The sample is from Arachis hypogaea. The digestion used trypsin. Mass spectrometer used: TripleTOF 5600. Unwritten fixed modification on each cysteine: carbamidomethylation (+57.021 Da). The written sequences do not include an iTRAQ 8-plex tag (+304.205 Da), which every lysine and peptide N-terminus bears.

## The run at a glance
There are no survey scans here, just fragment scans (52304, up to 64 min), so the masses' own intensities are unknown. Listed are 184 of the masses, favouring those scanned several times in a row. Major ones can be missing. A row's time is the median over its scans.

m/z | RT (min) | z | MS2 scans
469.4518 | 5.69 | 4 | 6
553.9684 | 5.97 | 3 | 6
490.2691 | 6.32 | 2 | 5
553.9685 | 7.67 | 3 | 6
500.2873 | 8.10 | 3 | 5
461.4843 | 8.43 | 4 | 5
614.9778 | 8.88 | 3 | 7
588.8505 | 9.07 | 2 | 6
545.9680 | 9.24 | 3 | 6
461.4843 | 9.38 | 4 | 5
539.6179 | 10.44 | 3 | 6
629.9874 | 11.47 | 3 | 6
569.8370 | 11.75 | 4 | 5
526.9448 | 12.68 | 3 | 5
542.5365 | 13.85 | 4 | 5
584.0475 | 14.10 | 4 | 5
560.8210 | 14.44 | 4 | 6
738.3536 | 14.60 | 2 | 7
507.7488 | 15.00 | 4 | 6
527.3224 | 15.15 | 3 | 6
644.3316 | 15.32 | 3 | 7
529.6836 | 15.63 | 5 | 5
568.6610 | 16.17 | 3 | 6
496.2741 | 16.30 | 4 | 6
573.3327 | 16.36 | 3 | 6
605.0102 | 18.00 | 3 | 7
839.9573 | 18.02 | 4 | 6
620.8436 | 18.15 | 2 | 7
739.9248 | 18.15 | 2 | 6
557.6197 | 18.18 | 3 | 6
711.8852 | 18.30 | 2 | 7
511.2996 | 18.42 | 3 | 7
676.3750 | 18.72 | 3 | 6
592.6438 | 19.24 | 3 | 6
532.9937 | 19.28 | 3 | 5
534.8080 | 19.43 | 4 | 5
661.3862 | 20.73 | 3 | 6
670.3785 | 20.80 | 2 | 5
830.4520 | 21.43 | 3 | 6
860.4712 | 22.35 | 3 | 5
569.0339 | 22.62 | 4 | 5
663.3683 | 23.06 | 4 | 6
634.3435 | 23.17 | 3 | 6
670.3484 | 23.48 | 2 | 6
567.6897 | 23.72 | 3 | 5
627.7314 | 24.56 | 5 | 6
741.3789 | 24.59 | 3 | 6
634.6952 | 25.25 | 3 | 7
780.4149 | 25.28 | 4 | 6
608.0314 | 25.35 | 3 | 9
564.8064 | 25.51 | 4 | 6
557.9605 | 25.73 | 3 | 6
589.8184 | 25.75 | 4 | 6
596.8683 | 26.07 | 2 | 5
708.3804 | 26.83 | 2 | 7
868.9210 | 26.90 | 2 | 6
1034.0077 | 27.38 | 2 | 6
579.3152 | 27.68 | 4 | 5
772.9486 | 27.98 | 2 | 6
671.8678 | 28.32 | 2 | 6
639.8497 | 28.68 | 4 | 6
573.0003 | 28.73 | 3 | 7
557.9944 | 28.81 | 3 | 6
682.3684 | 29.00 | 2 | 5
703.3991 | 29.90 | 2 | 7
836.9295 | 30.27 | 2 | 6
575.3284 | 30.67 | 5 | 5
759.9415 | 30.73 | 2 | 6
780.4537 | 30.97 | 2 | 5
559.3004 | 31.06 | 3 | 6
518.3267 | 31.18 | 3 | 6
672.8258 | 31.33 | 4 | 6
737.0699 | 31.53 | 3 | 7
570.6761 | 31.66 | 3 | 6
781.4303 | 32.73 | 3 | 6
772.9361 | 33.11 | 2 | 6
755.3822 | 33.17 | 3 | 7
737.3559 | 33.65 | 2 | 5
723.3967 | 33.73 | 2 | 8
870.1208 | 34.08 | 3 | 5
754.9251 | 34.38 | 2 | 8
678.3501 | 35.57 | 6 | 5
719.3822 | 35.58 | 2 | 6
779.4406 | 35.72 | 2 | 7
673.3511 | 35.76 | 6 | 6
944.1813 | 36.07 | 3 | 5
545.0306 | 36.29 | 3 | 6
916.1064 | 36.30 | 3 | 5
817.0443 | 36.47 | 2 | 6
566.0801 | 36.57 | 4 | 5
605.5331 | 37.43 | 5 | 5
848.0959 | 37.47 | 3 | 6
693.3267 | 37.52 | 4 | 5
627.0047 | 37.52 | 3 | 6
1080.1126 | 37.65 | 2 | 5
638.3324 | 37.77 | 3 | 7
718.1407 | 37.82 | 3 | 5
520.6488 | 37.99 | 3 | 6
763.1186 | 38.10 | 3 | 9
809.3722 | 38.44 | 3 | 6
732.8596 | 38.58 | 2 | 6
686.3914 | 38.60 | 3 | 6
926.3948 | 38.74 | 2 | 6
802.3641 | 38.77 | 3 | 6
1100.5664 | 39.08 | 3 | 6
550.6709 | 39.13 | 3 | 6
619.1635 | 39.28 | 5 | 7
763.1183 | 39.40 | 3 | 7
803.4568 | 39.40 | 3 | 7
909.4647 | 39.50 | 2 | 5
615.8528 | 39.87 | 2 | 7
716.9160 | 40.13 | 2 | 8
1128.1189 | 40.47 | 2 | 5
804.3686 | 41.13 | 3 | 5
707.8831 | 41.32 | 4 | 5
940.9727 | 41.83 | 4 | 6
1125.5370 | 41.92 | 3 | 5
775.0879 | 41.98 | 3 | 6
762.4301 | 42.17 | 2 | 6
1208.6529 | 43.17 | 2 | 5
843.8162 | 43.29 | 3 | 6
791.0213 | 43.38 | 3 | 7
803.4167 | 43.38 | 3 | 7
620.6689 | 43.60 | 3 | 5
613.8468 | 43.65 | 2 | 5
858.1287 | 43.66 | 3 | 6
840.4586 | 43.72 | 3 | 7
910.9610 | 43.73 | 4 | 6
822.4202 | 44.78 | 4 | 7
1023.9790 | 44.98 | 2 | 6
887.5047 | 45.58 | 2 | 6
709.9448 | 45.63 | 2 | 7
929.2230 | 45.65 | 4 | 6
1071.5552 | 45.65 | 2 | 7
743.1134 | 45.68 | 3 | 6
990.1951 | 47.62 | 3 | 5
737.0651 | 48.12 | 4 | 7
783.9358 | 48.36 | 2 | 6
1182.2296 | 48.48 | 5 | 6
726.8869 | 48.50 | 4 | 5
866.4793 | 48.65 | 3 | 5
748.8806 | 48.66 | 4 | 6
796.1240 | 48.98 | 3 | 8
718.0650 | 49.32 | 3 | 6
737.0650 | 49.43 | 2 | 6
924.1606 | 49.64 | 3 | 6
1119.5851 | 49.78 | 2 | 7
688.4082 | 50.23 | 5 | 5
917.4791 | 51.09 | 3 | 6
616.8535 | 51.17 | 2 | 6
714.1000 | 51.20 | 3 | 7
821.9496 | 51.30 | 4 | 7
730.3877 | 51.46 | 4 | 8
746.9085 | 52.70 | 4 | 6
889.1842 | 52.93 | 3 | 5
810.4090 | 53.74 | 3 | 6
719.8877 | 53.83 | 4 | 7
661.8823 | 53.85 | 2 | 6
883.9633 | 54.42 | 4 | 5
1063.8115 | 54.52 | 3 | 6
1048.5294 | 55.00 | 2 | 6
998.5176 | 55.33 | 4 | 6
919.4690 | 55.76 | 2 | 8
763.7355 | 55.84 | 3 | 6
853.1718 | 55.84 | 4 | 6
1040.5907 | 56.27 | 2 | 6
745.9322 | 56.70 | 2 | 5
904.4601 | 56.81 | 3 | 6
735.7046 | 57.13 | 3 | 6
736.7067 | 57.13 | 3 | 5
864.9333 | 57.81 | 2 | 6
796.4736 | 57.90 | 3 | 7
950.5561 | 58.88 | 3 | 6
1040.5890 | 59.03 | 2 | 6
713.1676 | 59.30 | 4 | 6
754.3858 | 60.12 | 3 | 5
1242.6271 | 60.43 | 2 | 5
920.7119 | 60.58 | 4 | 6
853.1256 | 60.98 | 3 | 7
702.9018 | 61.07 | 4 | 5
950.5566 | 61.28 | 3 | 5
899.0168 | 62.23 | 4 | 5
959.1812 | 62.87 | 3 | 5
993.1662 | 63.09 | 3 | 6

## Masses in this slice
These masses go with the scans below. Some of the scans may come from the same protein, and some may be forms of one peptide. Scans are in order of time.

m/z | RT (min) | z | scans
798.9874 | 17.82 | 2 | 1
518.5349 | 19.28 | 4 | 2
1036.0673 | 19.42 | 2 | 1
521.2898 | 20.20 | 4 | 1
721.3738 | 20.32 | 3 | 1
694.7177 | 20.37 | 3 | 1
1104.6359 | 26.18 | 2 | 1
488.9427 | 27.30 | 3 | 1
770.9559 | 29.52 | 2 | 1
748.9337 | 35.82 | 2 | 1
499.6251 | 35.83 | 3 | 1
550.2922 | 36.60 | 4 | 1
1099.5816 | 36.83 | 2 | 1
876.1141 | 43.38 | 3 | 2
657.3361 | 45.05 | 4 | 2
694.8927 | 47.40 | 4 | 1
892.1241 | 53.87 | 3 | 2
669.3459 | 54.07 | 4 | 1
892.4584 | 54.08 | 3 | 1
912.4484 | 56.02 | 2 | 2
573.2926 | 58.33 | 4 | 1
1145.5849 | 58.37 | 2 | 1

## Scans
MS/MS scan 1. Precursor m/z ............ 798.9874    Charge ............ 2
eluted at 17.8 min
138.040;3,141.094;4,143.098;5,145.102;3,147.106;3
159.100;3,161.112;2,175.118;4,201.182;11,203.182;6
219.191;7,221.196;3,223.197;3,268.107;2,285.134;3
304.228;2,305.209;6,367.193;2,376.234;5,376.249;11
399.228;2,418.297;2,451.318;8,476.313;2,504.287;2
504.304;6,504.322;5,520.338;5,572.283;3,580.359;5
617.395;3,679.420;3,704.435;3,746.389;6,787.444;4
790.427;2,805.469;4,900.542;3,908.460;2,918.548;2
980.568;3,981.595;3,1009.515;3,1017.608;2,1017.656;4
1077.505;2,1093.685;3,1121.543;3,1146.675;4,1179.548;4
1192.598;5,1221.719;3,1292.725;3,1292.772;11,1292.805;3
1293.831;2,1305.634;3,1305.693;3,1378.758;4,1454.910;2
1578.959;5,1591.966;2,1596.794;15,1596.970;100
Labelled peaks: intact tag (305.209); b1 (376.249); y1 (451.318); a2 (476.313); b2 (504.304); y2 (580.359); b3 (617.395); y3 (679.420); b4 (704.435); b5 (805.469); b6-H2O (900.542); b6 (918.548); b7 (1017.608); y7 (1093.685); b8 (1146.675); y8 (1221.719); prec (1596.970)
Candidate: AQISTLVEK - 0.99
Protein: Clp R domain-containing protein (Ahy_A08g041178, A0A445C1V2)

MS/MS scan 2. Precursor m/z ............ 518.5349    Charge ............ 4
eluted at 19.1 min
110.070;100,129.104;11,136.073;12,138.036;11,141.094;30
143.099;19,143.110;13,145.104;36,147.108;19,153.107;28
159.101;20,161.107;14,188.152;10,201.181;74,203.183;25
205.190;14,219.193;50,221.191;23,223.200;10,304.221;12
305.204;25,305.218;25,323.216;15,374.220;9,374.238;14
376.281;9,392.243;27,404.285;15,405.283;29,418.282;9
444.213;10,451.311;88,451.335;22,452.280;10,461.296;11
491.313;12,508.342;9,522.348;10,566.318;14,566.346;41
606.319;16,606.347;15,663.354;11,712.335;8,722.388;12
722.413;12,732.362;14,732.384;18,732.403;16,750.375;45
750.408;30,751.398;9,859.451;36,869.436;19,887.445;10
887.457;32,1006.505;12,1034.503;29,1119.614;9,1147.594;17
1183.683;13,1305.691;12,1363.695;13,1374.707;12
Labelled peaks: immonium H (110.070); b1 (392.243); y1 (451.311); b2 (491.313); y2 (566.346); b3 (606.347); b4 (663.354); b5-H2O (732.384); b5 (750.408); a6 (859.451); b6-H2O (869.436); b6 (887.457); b7 (1034.503); a8 (1119.614); b8 (1147.594); b10 (1305.691); b11-H2O (1374.707)
Candidate: SVDGSHFLTGSLDK - 0.99
Protein: Eukaryotic translation initiation factor 3 subunit I (Ahy_B03g061977, A0A444ZSN4)

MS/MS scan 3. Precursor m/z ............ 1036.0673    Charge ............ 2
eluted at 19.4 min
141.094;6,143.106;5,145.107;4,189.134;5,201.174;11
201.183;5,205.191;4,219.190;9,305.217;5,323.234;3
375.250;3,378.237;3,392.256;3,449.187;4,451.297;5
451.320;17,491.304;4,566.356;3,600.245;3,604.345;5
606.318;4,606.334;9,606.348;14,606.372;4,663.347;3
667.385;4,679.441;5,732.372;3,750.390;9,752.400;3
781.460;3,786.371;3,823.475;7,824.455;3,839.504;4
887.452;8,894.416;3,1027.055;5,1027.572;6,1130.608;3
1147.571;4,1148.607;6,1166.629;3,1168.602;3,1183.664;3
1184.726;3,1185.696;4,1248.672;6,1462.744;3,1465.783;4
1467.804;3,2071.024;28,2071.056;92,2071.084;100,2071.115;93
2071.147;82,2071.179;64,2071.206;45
The same neutral mass as scan 2, at another charge and at about the same time. The peaks in common include that scan's b2, b3, b6, y1 and y2.
Labelled peaks: y1 (451.320); b2 (491.304); y2 (566.356); b3 (606.334); y3 (679.441); b5-H2O (732.372); b5 (750.390); y5 (823.475); b6 (887.452); prec-H2O++ (1027.055); prec-NH3++ (1027.572); b9 (1248.672); y11 (1465.783); prec (2071.115)
Candidate: SVDGSHFLTGSLDK - 0.90
Protein: Eukaryotic translation initiation factor 3 subunit I (Ahy_B03g061977, A0A444ZSN4)

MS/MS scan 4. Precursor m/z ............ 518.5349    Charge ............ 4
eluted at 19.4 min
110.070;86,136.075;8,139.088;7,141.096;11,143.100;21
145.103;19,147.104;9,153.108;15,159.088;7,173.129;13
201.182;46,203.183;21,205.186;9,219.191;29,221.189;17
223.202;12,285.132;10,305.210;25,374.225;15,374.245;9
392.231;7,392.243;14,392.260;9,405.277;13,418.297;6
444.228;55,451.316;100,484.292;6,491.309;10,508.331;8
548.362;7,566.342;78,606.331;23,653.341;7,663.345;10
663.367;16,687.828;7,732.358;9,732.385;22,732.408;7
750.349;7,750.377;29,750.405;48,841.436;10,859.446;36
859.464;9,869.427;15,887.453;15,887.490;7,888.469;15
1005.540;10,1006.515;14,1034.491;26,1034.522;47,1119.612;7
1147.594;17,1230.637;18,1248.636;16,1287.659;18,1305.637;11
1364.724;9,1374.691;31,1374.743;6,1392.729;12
Same precursor as scan 2 and at about the same time. Recurring here: that scan's b2, b4, b5, b6, b7, b8, y1 and y2.
Labelled peaks: immonium H (110.070); internal HF (285.132); intact tag (305.210); b1 (392.243); b6++ (444.228); y1 (451.316); b2 (491.309); y2 (566.342); b3 (606.331); b10++ (653.341); b4 (663.367); b5-H2O (732.385); b5 (750.405); b6-H2O (869.427); b6 (887.453); a7 (1006.515); b7 (1034.522); a8 (1119.612); b8 (1147.594); b9-H2O (1230.637); b9 (1248.636); b10-H2O (1287.659); b11-H2O (1374.691); b11 (1392.729)
Candidate: SVDGSHFLTGSLDK - 0.99
Protein: Eukaryotic translation initiation factor 3 subunit I (Ahy_B03g061977, A0A444ZSN4)

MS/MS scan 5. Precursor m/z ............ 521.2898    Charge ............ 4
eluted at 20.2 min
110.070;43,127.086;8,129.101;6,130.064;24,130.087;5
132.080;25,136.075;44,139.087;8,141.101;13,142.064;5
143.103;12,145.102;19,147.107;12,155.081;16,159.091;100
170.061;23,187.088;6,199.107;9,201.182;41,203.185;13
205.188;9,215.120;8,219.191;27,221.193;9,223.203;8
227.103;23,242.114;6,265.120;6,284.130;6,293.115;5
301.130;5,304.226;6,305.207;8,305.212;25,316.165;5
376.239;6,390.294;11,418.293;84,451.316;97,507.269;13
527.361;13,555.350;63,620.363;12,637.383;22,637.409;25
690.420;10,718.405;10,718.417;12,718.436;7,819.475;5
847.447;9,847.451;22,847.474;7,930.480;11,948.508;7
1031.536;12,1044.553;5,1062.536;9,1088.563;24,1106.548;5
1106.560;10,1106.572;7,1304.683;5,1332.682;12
Labelled peaks: immonium H (110.070); internal GP-CO (127.086); immonium Y (136.075); internal GP (155.081); immonium W (159.091); internal PE-CO (199.107); internal PE (227.103); internal YE (293.115); internal HY (301.130); intact tag (305.212); a1 (390.294); b1 (418.293); y1 (451.316); a2 (527.361); b2 (555.350); y2-NH3 (620.363); y2 (637.409); a3 (690.420); b3 (718.417); b4 (847.451); b5-H2O (930.480); b5 (948.508); b6-H2O (1031.536); b7-H2O (1088.563); b7 (1106.572); b9 (1332.682)
Candidate: IHYETTGPEIWK - 0.99
Protein: a variant or close relative of Cysteine synthase (Ahy_A03g011429, A0A445DQT8)

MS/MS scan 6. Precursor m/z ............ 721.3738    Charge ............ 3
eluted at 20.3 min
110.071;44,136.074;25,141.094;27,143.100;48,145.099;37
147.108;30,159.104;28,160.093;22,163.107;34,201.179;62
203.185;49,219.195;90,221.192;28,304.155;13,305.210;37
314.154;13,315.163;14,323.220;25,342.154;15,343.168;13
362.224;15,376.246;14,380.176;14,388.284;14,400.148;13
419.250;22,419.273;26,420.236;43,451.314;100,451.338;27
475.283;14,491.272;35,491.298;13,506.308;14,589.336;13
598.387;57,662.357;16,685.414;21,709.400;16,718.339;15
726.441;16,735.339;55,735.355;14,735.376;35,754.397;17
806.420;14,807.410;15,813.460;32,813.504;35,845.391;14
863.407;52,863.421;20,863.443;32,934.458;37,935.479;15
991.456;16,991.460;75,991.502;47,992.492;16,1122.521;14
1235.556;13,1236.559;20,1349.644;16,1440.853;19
Labelled peaks: b1 (419.250); y1 (451.314); y2 (598.387); b5-NH3 (718.339); y3 (726.441); b5 (735.355); b7-H2O (845.391); b7 (863.421); b8 (934.458); b9 (991.460); b10 (1122.521); b11 (1236.559); b12 (1349.644)
Candidate: NSGGDAGAGMNLSQFK - 0.99
Protein: Glycosyl hydrolase family 13 catalytic domain-containing protein (Ahy_B06g080068, A0A444YH16)

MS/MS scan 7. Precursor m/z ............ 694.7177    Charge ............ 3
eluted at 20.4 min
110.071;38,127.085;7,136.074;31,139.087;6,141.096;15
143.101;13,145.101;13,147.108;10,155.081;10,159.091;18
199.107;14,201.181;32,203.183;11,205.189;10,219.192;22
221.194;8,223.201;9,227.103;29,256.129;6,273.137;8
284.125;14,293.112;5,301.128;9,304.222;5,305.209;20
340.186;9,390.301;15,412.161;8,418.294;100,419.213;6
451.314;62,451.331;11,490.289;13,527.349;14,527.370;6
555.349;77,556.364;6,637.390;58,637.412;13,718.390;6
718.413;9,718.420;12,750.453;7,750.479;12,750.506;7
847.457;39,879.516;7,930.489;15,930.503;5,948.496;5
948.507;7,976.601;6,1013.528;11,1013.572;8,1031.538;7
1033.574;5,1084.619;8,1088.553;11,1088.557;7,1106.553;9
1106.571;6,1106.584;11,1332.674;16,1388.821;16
Same neutral mass as scan 5, in a different charge state and at about the same time. The peaks in common include scan 5's b1, b2, b3, b4, b5, b7, b9 and y1.
Labelled peaks: immonium H (110.071); internal GP-CO (127.085); immonium Y (136.074); internal GP (155.081); immonium W (159.091); internal PE-CO (199.107); internal PE (227.103); internal TGP (256.129); internal GPE (284.125); internal YE (293.112); internal HY (301.128); intact tag (305.209); internal PEI (340.186); a1 (390.301); b1 (418.294); y1 (451.314); a2 (527.370); b2 (555.349); y2 (637.390); b3 (718.420); y3 (750.479); b4 (847.457); y4 (879.516); b5-H2O (930.503); b5 (948.507); b6-H2O (1031.538); y6 (1033.574); b7-H2O (1088.557); b7 (1106.584); b9 (1332.674)
Candidate: IHYETTGPEIWK - 0.99
Protein: a variant or close relative of Cysteine synthase (Ahy_A03g011429, A0A445DQT8)

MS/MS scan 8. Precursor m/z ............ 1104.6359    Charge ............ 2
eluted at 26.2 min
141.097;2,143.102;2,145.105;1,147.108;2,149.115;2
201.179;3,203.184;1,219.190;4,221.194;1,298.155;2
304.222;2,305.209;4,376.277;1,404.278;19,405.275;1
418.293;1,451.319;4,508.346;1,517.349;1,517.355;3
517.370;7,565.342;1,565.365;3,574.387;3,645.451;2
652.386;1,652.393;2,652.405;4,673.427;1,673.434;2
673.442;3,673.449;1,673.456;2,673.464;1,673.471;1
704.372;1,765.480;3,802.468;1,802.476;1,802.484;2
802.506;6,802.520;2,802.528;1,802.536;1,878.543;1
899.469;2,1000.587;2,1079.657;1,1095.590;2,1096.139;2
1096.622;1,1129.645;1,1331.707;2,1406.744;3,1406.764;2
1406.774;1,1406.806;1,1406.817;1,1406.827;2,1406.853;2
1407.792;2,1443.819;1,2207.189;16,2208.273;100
Labelled peaks: b1 (404.278); y1 (451.319); y2 (508.346); b2 (517.370); y3 (565.365); b3 (574.387); y4 (652.393); b4 (673.456); y5 (765.480); b5 (802.506); b7 (1000.587); y8 (1079.657); prec-NH3++ (1096.139); b8 (1129.645); y11 (1406.774); b11 (1443.819); prec (2208.273)
Candidate: VIGVEPTESNILSGGK - 0.99
Protein: Cysteine synthase (Ahy_A03g011429, A0A445DQT8)

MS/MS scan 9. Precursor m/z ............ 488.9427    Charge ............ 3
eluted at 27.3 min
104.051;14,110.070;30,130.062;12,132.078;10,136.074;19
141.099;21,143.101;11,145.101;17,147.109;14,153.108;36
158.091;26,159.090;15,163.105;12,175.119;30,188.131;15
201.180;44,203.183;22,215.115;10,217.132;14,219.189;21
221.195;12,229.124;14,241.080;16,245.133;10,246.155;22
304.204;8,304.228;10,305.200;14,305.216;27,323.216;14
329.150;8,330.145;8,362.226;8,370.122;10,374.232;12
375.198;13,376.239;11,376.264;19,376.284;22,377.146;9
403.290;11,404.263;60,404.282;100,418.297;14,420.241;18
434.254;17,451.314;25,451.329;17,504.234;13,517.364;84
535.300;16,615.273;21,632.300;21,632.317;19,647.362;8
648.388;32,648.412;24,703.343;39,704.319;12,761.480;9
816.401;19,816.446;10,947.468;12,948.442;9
Labelled peaks: immonium M (104.051); y1-NH3 (158.091); y1 (175.119); y2 (246.155); y3 (375.198); a1 (376.284); b1 (404.282); y4 (504.234); b2 (517.364); y5-NH3 (615.273); y5 (632.300); b3 (648.412); y6 (703.343); b4 (761.480); y8 (947.468)
Candidate: VIMLAQEEAR selected as M+1 - 0.99
Protein: Clp R domain-containing protein (Ahy_A08g041178, A0A445C1V2)

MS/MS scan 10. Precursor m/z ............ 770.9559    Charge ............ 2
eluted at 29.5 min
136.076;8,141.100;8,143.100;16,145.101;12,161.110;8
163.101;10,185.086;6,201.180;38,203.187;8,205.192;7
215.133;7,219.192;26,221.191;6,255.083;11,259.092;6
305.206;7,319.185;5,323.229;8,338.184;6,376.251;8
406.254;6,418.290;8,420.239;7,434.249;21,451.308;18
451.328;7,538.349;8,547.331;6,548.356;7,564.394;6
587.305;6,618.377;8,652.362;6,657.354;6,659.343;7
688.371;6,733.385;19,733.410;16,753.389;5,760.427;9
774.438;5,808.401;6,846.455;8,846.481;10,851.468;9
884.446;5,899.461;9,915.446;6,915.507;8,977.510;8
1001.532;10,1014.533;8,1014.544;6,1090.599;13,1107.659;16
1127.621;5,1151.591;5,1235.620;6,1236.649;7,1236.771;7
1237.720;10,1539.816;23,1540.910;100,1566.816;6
Labelled peaks: intact tag (305.206); a1 (406.254); b1 (434.249); y1 (451.308); b2 (547.331); y2 (564.394); b4 (733.385); b5 (846.481); b6 (977.510); b7 (1090.599); y7 (1107.659); prec (1540.910)
Candidate: EIADIMLK - 0.90
Protein: Clp R domain-containing protein (Ahy_A08g041178, A0A445C1V2)

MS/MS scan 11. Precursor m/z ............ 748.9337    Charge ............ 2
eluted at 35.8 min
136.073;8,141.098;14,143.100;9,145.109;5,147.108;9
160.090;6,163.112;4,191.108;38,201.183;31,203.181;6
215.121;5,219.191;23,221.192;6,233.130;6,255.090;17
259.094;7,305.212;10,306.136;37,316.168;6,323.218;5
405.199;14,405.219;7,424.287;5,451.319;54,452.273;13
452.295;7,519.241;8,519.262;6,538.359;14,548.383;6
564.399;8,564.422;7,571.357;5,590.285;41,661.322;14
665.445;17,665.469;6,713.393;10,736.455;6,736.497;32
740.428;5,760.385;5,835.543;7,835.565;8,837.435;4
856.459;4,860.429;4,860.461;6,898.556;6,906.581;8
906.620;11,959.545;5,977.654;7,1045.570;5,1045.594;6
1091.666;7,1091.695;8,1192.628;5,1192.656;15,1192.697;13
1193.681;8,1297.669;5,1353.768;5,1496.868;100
Labelled peaks: intact tag (305.212); a1 (424.287); y1 (451.319); b1 (452.273); y2 (538.359); a2 (571.357); b3 (713.393); prec-NH3++ (740.428); b4 (860.461); b5 (959.545); y6 (1045.594); prec (1496.868)
Candidate: FFNFVSK - 0.98
Protein: Bet v I/Major latex protein domain-containing protein (Ahy_A08g040491, A0A445BZF3)

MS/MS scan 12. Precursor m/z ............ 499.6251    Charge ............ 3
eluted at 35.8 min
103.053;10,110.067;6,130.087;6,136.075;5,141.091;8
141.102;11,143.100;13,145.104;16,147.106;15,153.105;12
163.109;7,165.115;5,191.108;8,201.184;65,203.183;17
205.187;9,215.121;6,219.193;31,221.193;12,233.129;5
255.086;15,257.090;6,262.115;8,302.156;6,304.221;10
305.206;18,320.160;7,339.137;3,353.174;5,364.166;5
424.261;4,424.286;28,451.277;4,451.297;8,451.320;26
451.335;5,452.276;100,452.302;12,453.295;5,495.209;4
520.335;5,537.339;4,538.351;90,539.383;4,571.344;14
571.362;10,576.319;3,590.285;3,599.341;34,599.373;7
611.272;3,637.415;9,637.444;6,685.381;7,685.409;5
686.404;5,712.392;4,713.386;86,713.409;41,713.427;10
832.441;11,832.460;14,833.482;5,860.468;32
Same neutral mass as scan 11, in a different charge state and at about the same time. Recurring here: scan 11's b1, b3, b4, y1 and y2.
Labelled peaks: internal FN (262.115); a1 (424.286); y1 (451.320); b1 (452.276); y2-H2O (520.335); y2 (538.351); a2 (571.362); b2 (599.341); y3 (637.415); a3 (685.409); b3 (713.386); a4 (832.460); b4 (860.468)
Candidate: FFNFVSK - 0.99
Protein: Bet v I/Major latex protein domain-containing protein (Ahy_A08g040491, A0A445BZF3)

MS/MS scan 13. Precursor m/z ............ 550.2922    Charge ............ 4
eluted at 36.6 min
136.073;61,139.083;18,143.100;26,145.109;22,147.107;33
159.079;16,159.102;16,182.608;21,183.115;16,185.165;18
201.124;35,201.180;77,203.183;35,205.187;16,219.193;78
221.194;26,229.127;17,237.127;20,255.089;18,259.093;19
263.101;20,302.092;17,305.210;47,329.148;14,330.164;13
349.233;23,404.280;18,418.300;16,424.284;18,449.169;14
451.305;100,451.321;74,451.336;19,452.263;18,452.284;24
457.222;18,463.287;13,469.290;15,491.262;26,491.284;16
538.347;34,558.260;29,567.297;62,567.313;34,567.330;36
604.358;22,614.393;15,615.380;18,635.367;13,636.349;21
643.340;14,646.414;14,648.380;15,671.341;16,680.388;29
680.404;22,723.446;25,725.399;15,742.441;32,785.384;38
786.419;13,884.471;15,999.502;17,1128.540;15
Labelled peaks: immonium Y (136.073); a1 (424.284); y1 (451.321); b1 (452.284); b2 (567.313); y2 (614.393); b3 (680.388); y3-NH3 (725.399); y3 (742.441); b6 (999.502); b7 (1128.540)
Candidate: FN(+0.98)LFDGEISQQYK - 0.99
Protein: Bet v I/Major latex protein domain-containing protein (Ahy_A08g040491, A0A445BZF3)

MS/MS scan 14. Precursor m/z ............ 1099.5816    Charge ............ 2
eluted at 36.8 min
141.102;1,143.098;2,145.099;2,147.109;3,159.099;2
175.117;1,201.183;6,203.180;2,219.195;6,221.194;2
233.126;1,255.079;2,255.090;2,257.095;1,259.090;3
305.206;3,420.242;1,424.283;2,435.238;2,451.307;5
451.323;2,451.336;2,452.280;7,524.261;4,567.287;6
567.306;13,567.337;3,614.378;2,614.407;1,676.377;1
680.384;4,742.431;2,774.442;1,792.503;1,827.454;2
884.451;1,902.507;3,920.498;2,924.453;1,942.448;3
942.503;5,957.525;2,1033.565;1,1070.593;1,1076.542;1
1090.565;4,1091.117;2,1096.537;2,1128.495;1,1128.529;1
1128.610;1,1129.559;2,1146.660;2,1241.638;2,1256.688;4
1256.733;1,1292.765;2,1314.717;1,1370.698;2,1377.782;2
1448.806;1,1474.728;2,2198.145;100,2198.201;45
The same neutral mass as scan 13, at another charge and at about the same time. Recurring here: scan 13's b1, b2, b3, y1, y2 and y3.
Labelled peaks: a1 (424.283); y1 (451.323); b1 (452.280); b2 (567.306); y2 (614.378); b3 (680.384); y3 (742.431); b4 (827.454); b5 (942.503); y5 (957.525); prec-H2O++ (1090.565); b8 (1241.638); y8 (1256.688); prec (2198.145)
Candidate: FN(+0.98)LFDGEISQQYK - 0.99
Protein: Bet v I/Major latex protein domain-containing protein (Ahy_A08g040491, A0A445BZF3)

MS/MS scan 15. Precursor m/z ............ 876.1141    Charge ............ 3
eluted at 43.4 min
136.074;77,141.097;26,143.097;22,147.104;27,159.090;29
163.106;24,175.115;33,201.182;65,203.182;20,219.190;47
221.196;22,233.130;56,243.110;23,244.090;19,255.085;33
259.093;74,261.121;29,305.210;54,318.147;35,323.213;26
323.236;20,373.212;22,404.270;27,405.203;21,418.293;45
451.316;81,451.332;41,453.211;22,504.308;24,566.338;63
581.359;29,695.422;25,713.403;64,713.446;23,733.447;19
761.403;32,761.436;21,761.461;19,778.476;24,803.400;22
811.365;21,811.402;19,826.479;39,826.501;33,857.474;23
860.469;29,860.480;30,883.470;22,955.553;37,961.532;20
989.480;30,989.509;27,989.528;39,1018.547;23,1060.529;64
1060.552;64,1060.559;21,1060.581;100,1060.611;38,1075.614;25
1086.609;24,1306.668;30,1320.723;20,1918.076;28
Labelled peaks: immonium Y (136.074); internal PYG (318.147); b1 (418.293); y1 (451.316); y2 (566.338); y3 (713.403); b4 (761.403); y4 (826.501); b5 (860.480); y5 (955.553); a6 (961.532); b6 (989.528); b7 (1060.559); y8 (1306.668)
Candidate: INDNVEAPYGYMELFDK - 0.99
Protein: Bet v I/Major latex protein domain-containing protein (Ahy_A08g040491, A0A445BZF3)

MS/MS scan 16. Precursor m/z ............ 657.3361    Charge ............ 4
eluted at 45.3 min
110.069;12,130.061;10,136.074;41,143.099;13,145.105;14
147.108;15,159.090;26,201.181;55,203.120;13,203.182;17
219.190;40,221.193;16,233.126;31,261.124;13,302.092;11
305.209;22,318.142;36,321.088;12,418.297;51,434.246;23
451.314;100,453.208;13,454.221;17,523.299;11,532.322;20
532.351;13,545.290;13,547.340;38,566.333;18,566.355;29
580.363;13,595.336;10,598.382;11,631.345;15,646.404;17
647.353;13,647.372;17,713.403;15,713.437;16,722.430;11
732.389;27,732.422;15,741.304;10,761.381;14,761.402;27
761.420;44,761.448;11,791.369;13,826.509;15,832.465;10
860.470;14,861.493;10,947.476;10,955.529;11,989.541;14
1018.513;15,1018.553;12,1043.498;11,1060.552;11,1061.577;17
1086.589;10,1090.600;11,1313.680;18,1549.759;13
Same neutral mass as scan 15, at another charge, but 2 min later. Recurring here: scan 15's b1, b4, b5, b7, y1, y3 and y4.
Labelled peaks: immonium Y (136.074); intact tag (305.209); internal PYG (318.142); b1 (418.297); y1 (451.314); y2 (566.355); b3 (647.372); y3 (713.403); b4 (761.402); y4 (826.509); b5 (860.470); y5 (955.529); b7 (1060.552); y6 (1086.589); y10-NH3 (1549.759)
Candidate: INDNVEAPYGYMELFDK - 0.99
Protein: Bet v I/Major latex protein domain-containing protein (Ahy_A08g040491, A0A445BZF3)

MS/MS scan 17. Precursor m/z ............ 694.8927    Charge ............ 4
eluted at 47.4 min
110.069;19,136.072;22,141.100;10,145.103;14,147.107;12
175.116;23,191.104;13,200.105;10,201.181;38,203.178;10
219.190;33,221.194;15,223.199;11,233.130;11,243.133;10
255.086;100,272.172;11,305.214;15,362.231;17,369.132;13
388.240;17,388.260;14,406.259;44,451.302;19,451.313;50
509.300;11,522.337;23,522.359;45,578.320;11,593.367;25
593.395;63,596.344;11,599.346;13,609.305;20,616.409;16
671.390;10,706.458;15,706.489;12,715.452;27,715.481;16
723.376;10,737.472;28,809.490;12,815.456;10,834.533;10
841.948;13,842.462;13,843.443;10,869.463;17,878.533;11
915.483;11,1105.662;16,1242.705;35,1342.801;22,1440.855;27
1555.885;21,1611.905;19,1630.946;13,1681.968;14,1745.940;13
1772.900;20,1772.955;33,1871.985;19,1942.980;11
Labelled peaks: immonium H (110.069); intact tag (305.214); b1 (406.259); y1 (451.313); y2 (522.359); y3 (593.395); b3 (616.409); b9++ (671.390); y4 (706.489); b4 (715.452); y5 (834.533); b5 (878.533); b7 (1105.662); b8 (1242.705); b10 (1440.855); b11 (1555.885); b13 (1772.955); b14 (1871.985)
Candidate: TPLVYLNHVVDGCVAQIAAK - 0.99
Protein: a variant or close relative of Cysteine synthase (Ahy_A03g011429, A0A445DQT8)

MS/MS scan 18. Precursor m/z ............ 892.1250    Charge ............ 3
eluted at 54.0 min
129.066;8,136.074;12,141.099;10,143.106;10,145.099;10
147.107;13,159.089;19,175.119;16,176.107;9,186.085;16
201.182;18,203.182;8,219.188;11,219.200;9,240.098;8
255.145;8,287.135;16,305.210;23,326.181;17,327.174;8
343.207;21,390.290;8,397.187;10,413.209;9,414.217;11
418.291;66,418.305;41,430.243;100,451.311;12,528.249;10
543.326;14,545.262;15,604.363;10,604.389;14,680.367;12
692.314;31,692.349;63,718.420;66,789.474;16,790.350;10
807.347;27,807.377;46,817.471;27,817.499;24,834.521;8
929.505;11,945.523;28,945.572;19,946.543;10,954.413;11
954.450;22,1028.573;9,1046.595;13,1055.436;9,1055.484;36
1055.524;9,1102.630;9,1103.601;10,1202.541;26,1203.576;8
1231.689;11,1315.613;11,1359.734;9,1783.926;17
Labelled peaks: y1 (175.119); internal QTG (287.135); intact tag (305.210); y3-NH3 (326.181); y3 (343.207); y4-NH3 (413.209); b1 (418.291); y4 (430.243); y9++ (528.249); y5 (545.262); y6 (692.349); b3 (718.420); y7-NH3 (790.350); y7 (807.377); b4 (817.499); y8 (954.450); b6-H2O (1028.573); b6 (1046.595); y9 (1055.484); b7 (1103.601); y10 (1202.541); b8 (1231.689); y11 (1315.613); b9 (1359.734)
Candidate: LWNVQTGQQLFTFN(+0.98)FDSPAR - 0.99
Protein: Eukaryotic translation initiation factor 3 subunit I (Ahy_B03g061977, A0A444ZSN4)

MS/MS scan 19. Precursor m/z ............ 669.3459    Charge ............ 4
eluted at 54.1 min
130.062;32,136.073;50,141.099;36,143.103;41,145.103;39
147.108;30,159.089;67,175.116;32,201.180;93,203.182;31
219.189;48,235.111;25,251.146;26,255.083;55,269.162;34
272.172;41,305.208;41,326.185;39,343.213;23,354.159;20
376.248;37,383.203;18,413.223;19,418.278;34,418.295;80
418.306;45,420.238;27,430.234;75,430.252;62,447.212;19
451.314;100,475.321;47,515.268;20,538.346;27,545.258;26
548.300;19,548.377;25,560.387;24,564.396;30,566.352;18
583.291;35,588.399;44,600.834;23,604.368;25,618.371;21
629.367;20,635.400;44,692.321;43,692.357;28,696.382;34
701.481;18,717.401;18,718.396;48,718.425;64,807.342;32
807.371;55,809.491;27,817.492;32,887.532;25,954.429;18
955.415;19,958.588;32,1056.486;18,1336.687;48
Same neutral mass as scan 18, in a different charge state and at about the same time. Recurring here: scan 18's b3, b4, y1, y3, y4, y5, y7 and y8.
Labelled peaks: y1 (175.116); y3-NH3 (326.185); y3 (343.213); y4-NH3 (413.223); b1 (418.295); y4 (430.234); y5 (545.258); b2 (604.368); b3 (718.425); y7 (807.371); b4 (817.492); y8 (954.429)
Candidate: LWNVQTGQQLFTFN(+0.98)FDSPAR - 0.98
Protein: Eukaryotic translation initiation factor 3 subunit I (Ahy_B03g061977, A0A444ZSN4)

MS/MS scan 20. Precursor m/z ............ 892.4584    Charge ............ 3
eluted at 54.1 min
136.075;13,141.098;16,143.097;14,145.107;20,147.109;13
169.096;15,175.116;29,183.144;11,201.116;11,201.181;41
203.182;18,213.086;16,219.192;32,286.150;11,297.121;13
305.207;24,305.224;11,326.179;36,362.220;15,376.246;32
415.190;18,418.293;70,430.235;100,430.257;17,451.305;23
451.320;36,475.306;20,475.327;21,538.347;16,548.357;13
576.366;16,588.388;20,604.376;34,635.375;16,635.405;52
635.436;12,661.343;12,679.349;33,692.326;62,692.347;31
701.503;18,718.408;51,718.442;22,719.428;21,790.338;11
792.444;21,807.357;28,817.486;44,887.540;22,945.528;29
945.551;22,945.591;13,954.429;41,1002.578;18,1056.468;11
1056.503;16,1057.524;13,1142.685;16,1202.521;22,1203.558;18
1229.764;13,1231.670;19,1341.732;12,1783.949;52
Labelled peaks: y1 (175.116); y3-NH3 (326.179); internal QTGQ (415.190); b1 (418.293); y4 (430.235); a2 (576.366); b2 (604.376); y6 (692.326); b3 (718.408); y7-NH3 (790.338); y7 (807.357); b4 (817.486); b5 (945.551); y8 (954.429); y10 (1202.521); b8 (1231.670); b9-H2O (1341.732)
Candidate: LWNVQTGQQLFTFN(+0.98)FDSPAR selected as M+1 - 0.90
Protein: Eukaryotic translation initiation factor 3 subunit I (Ahy_B03g061977, A0A444ZSN4)

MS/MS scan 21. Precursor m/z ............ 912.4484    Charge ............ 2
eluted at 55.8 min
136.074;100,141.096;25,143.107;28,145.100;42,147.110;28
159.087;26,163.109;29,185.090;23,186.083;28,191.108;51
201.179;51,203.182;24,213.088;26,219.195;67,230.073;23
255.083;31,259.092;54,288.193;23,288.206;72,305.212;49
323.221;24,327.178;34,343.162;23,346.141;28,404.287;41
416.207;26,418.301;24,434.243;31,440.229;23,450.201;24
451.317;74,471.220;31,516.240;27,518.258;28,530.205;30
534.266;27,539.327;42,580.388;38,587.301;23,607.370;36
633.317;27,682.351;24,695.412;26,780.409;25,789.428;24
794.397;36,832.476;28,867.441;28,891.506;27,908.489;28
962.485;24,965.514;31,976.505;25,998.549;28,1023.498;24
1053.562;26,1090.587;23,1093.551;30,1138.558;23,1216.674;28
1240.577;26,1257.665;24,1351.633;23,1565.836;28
Labelled peaks: none made
Candidate: no confident match

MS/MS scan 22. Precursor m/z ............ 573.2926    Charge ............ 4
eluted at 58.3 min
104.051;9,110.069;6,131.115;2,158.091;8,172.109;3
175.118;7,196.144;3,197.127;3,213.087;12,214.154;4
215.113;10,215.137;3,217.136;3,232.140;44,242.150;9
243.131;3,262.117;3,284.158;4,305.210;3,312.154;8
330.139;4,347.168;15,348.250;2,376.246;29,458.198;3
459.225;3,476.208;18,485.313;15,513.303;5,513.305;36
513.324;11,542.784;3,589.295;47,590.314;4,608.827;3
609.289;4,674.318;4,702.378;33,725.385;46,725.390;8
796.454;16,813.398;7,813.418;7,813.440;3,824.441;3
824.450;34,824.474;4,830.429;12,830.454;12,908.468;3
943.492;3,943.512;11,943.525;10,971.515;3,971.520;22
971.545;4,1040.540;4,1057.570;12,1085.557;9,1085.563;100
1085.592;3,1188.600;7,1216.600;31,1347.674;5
Labelled peaks: immonium M (104.051); immonium H (110.069); y1-NH3 (158.091); y1 (175.118); internal PD (213.087); internal LQ-CO (214.154); y2-NH3 (215.113); internal LE-CO (215.137); y2 (232.140); internal LQ (242.150); internal LE (243.131); internal FN (262.117); intact tag (305.210); internal PDV (312.154); y3-NH3 (330.139); y3 (347.168); a1 (348.250); b1 (376.246); y4-H2O (458.198); y4 (476.208); a2 (485.313); b2 (513.305); y5 (589.295); b9++ (674.318); y6 (702.378); b4 (725.390); a5 (796.454); y7-NH3 (813.418); b5 (824.450); y7 (830.429); y8 (943.525); b6 (971.520); a7 (1057.570); b7 (1085.563); a8 (1188.600); b8 (1216.600); b9 (1347.674)
Candidate: AHPDVFNMMLQILEDGR - 0.99
Protein: Clp R domain-containing protein (Ahy_A08g041178, A0A445C1V2)

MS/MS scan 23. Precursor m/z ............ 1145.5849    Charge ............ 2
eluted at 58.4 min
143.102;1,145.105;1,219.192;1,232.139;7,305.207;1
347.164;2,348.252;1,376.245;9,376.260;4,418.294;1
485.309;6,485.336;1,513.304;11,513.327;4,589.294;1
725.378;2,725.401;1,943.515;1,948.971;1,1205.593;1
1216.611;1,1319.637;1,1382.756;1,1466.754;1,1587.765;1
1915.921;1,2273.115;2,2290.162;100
Same neutral mass as scan 22, in a different charge state and at about the same time. The peaks in common include that scan's b1, b2, b4, b8, y2, y3, y5 and y8.
Labelled peaks: y2 (232.139); y3 (347.164); a1 (348.252); b1 (376.245); a2 (485.309); b2 (513.304); y5 (589.294); b4 (725.378); y8 (943.515); y10 (1205.593); b8 (1216.611); y11 (1319.637)
Candidate: AHPDVFNMMLQILEDGR - 0.99
Protein: Clp R domain-containing protein (Ahy_A08g041178, A0A445C1V2)

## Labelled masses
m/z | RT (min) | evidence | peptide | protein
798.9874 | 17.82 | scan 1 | AQISTLVEK | Clp R domain-containing protein (A0A445C1V2)
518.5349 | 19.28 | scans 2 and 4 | SVDGSHFLTGSLDK | Eukaryotic translation initiation factor 3 subunit I (A0A444ZSN4)
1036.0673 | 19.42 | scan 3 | SVDGSHFLTGSLDK | Eukaryotic translation initiation factor 3 subunit I (A0A444ZSN4)
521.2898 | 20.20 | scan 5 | IHYETTGPEIWK | a variant or close relative of Cysteine synthase (A0A445DQT8)
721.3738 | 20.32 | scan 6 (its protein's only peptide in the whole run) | NSGGDAGAGMNLSQFK | Glycosyl hydrolase family 13 catalytic domain-containing protein (A0A444YH16) (rests on one peptide)
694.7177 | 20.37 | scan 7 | IHYETTGPEIWK | a variant or close relative of Cysteine synthase (A0A445DQT8)
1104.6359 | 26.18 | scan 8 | VIGVEPTESNILSGGK | Cysteine synthase (A0A445DQT8)
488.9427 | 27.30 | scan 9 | VIMLAQEEAR selected as M+1 | Clp R domain-containing protein (A0A445C1V2)
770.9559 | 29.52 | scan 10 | EIADIMLK | Clp R domain-containing protein (A0A445C1V2)
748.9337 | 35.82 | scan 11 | FFNFVSK | Bet v I/Major latex protein domain-containing protein (A0A445BZF3)
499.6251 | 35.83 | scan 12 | FFNFVSK | Bet v I/Major latex protein domain-containing protein (A0A445BZF3)
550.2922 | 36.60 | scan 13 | FN(+0.98)LFDGEISQQYK | Bet v I/Major latex protein domain-containing protein (A0A445BZF3)
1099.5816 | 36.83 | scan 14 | FN(+0.98)LFDGEISQQYK | Bet v I/Major latex protein domain-containing protein (A0A445BZF3)
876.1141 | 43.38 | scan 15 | INDNVEAPYGYMELFDK | Bet v I/Major latex protein domain-containing protein (A0A445BZF3)
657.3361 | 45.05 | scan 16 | INDNVEAPYGYMELFDK | Bet v I/Major latex protein domain-containing protein (A0A445BZF3)
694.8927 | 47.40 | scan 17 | TPLVYLNHVVDGCVAQIAAK | a variant or close relative of Cysteine synthase (A0A445DQT8)
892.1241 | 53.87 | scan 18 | LWNVQTGQQLFTFN(+0.98)FDSPAR | Eukaryotic translation initiation factor 3 subunit I (A0A444ZSN4)
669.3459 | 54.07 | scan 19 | LWNVQTGQQLFTFN(+0.98)FDSPAR | Eukaryotic translation initiation factor 3 subunit I (A0A444ZSN4)
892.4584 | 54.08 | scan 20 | LWNVQTGQQLFTFN(+0.98)FDSPAR selected as M+1 | Eukaryotic translation initiation factor 3 subunit I (A0A444ZSN4)
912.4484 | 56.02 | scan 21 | unlabelled | -
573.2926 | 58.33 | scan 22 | AHPDVFNMMLQILEDGR | Clp R domain-containing protein (A0A445C1V2)
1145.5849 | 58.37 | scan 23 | AHPDVFNMMLQILEDGR | Clp R domain-containing protein (A0A445C1V2)

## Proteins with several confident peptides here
- Scans 1, 9, 10, 22 and 23: 4 peptides of Clp R domain-containing protein (Ahy_A08g041178, A0A445C1V2). These scans cover residues 137-146, 578-586, 755-771 and 857-864 of its 958 residues.
- Scans 2, 3, 4, 18, 19 and 20: 2 peptides of Eukaryotic translation initiation factor 3 subunit I (Ahy_B03g061977, A0A444ZSN4). These scans cover residues 78-97 and 200-213 of its 432 residues.
- Scans 5, 7, 8 and 17: 3 peptides of Cysteine synthase (Ahy_A03g011429, A0A445DQT8) or of its close relatives.
- Scans 11, 12, 13, 14, 15 and 16: 3 peptides of Bet v I/Major latex protein domain-containing protein (Ahy_A08g040491, A0A445BZF3). These scans cover residues 20-26, 86-98 and 125-141 of its 153 residues.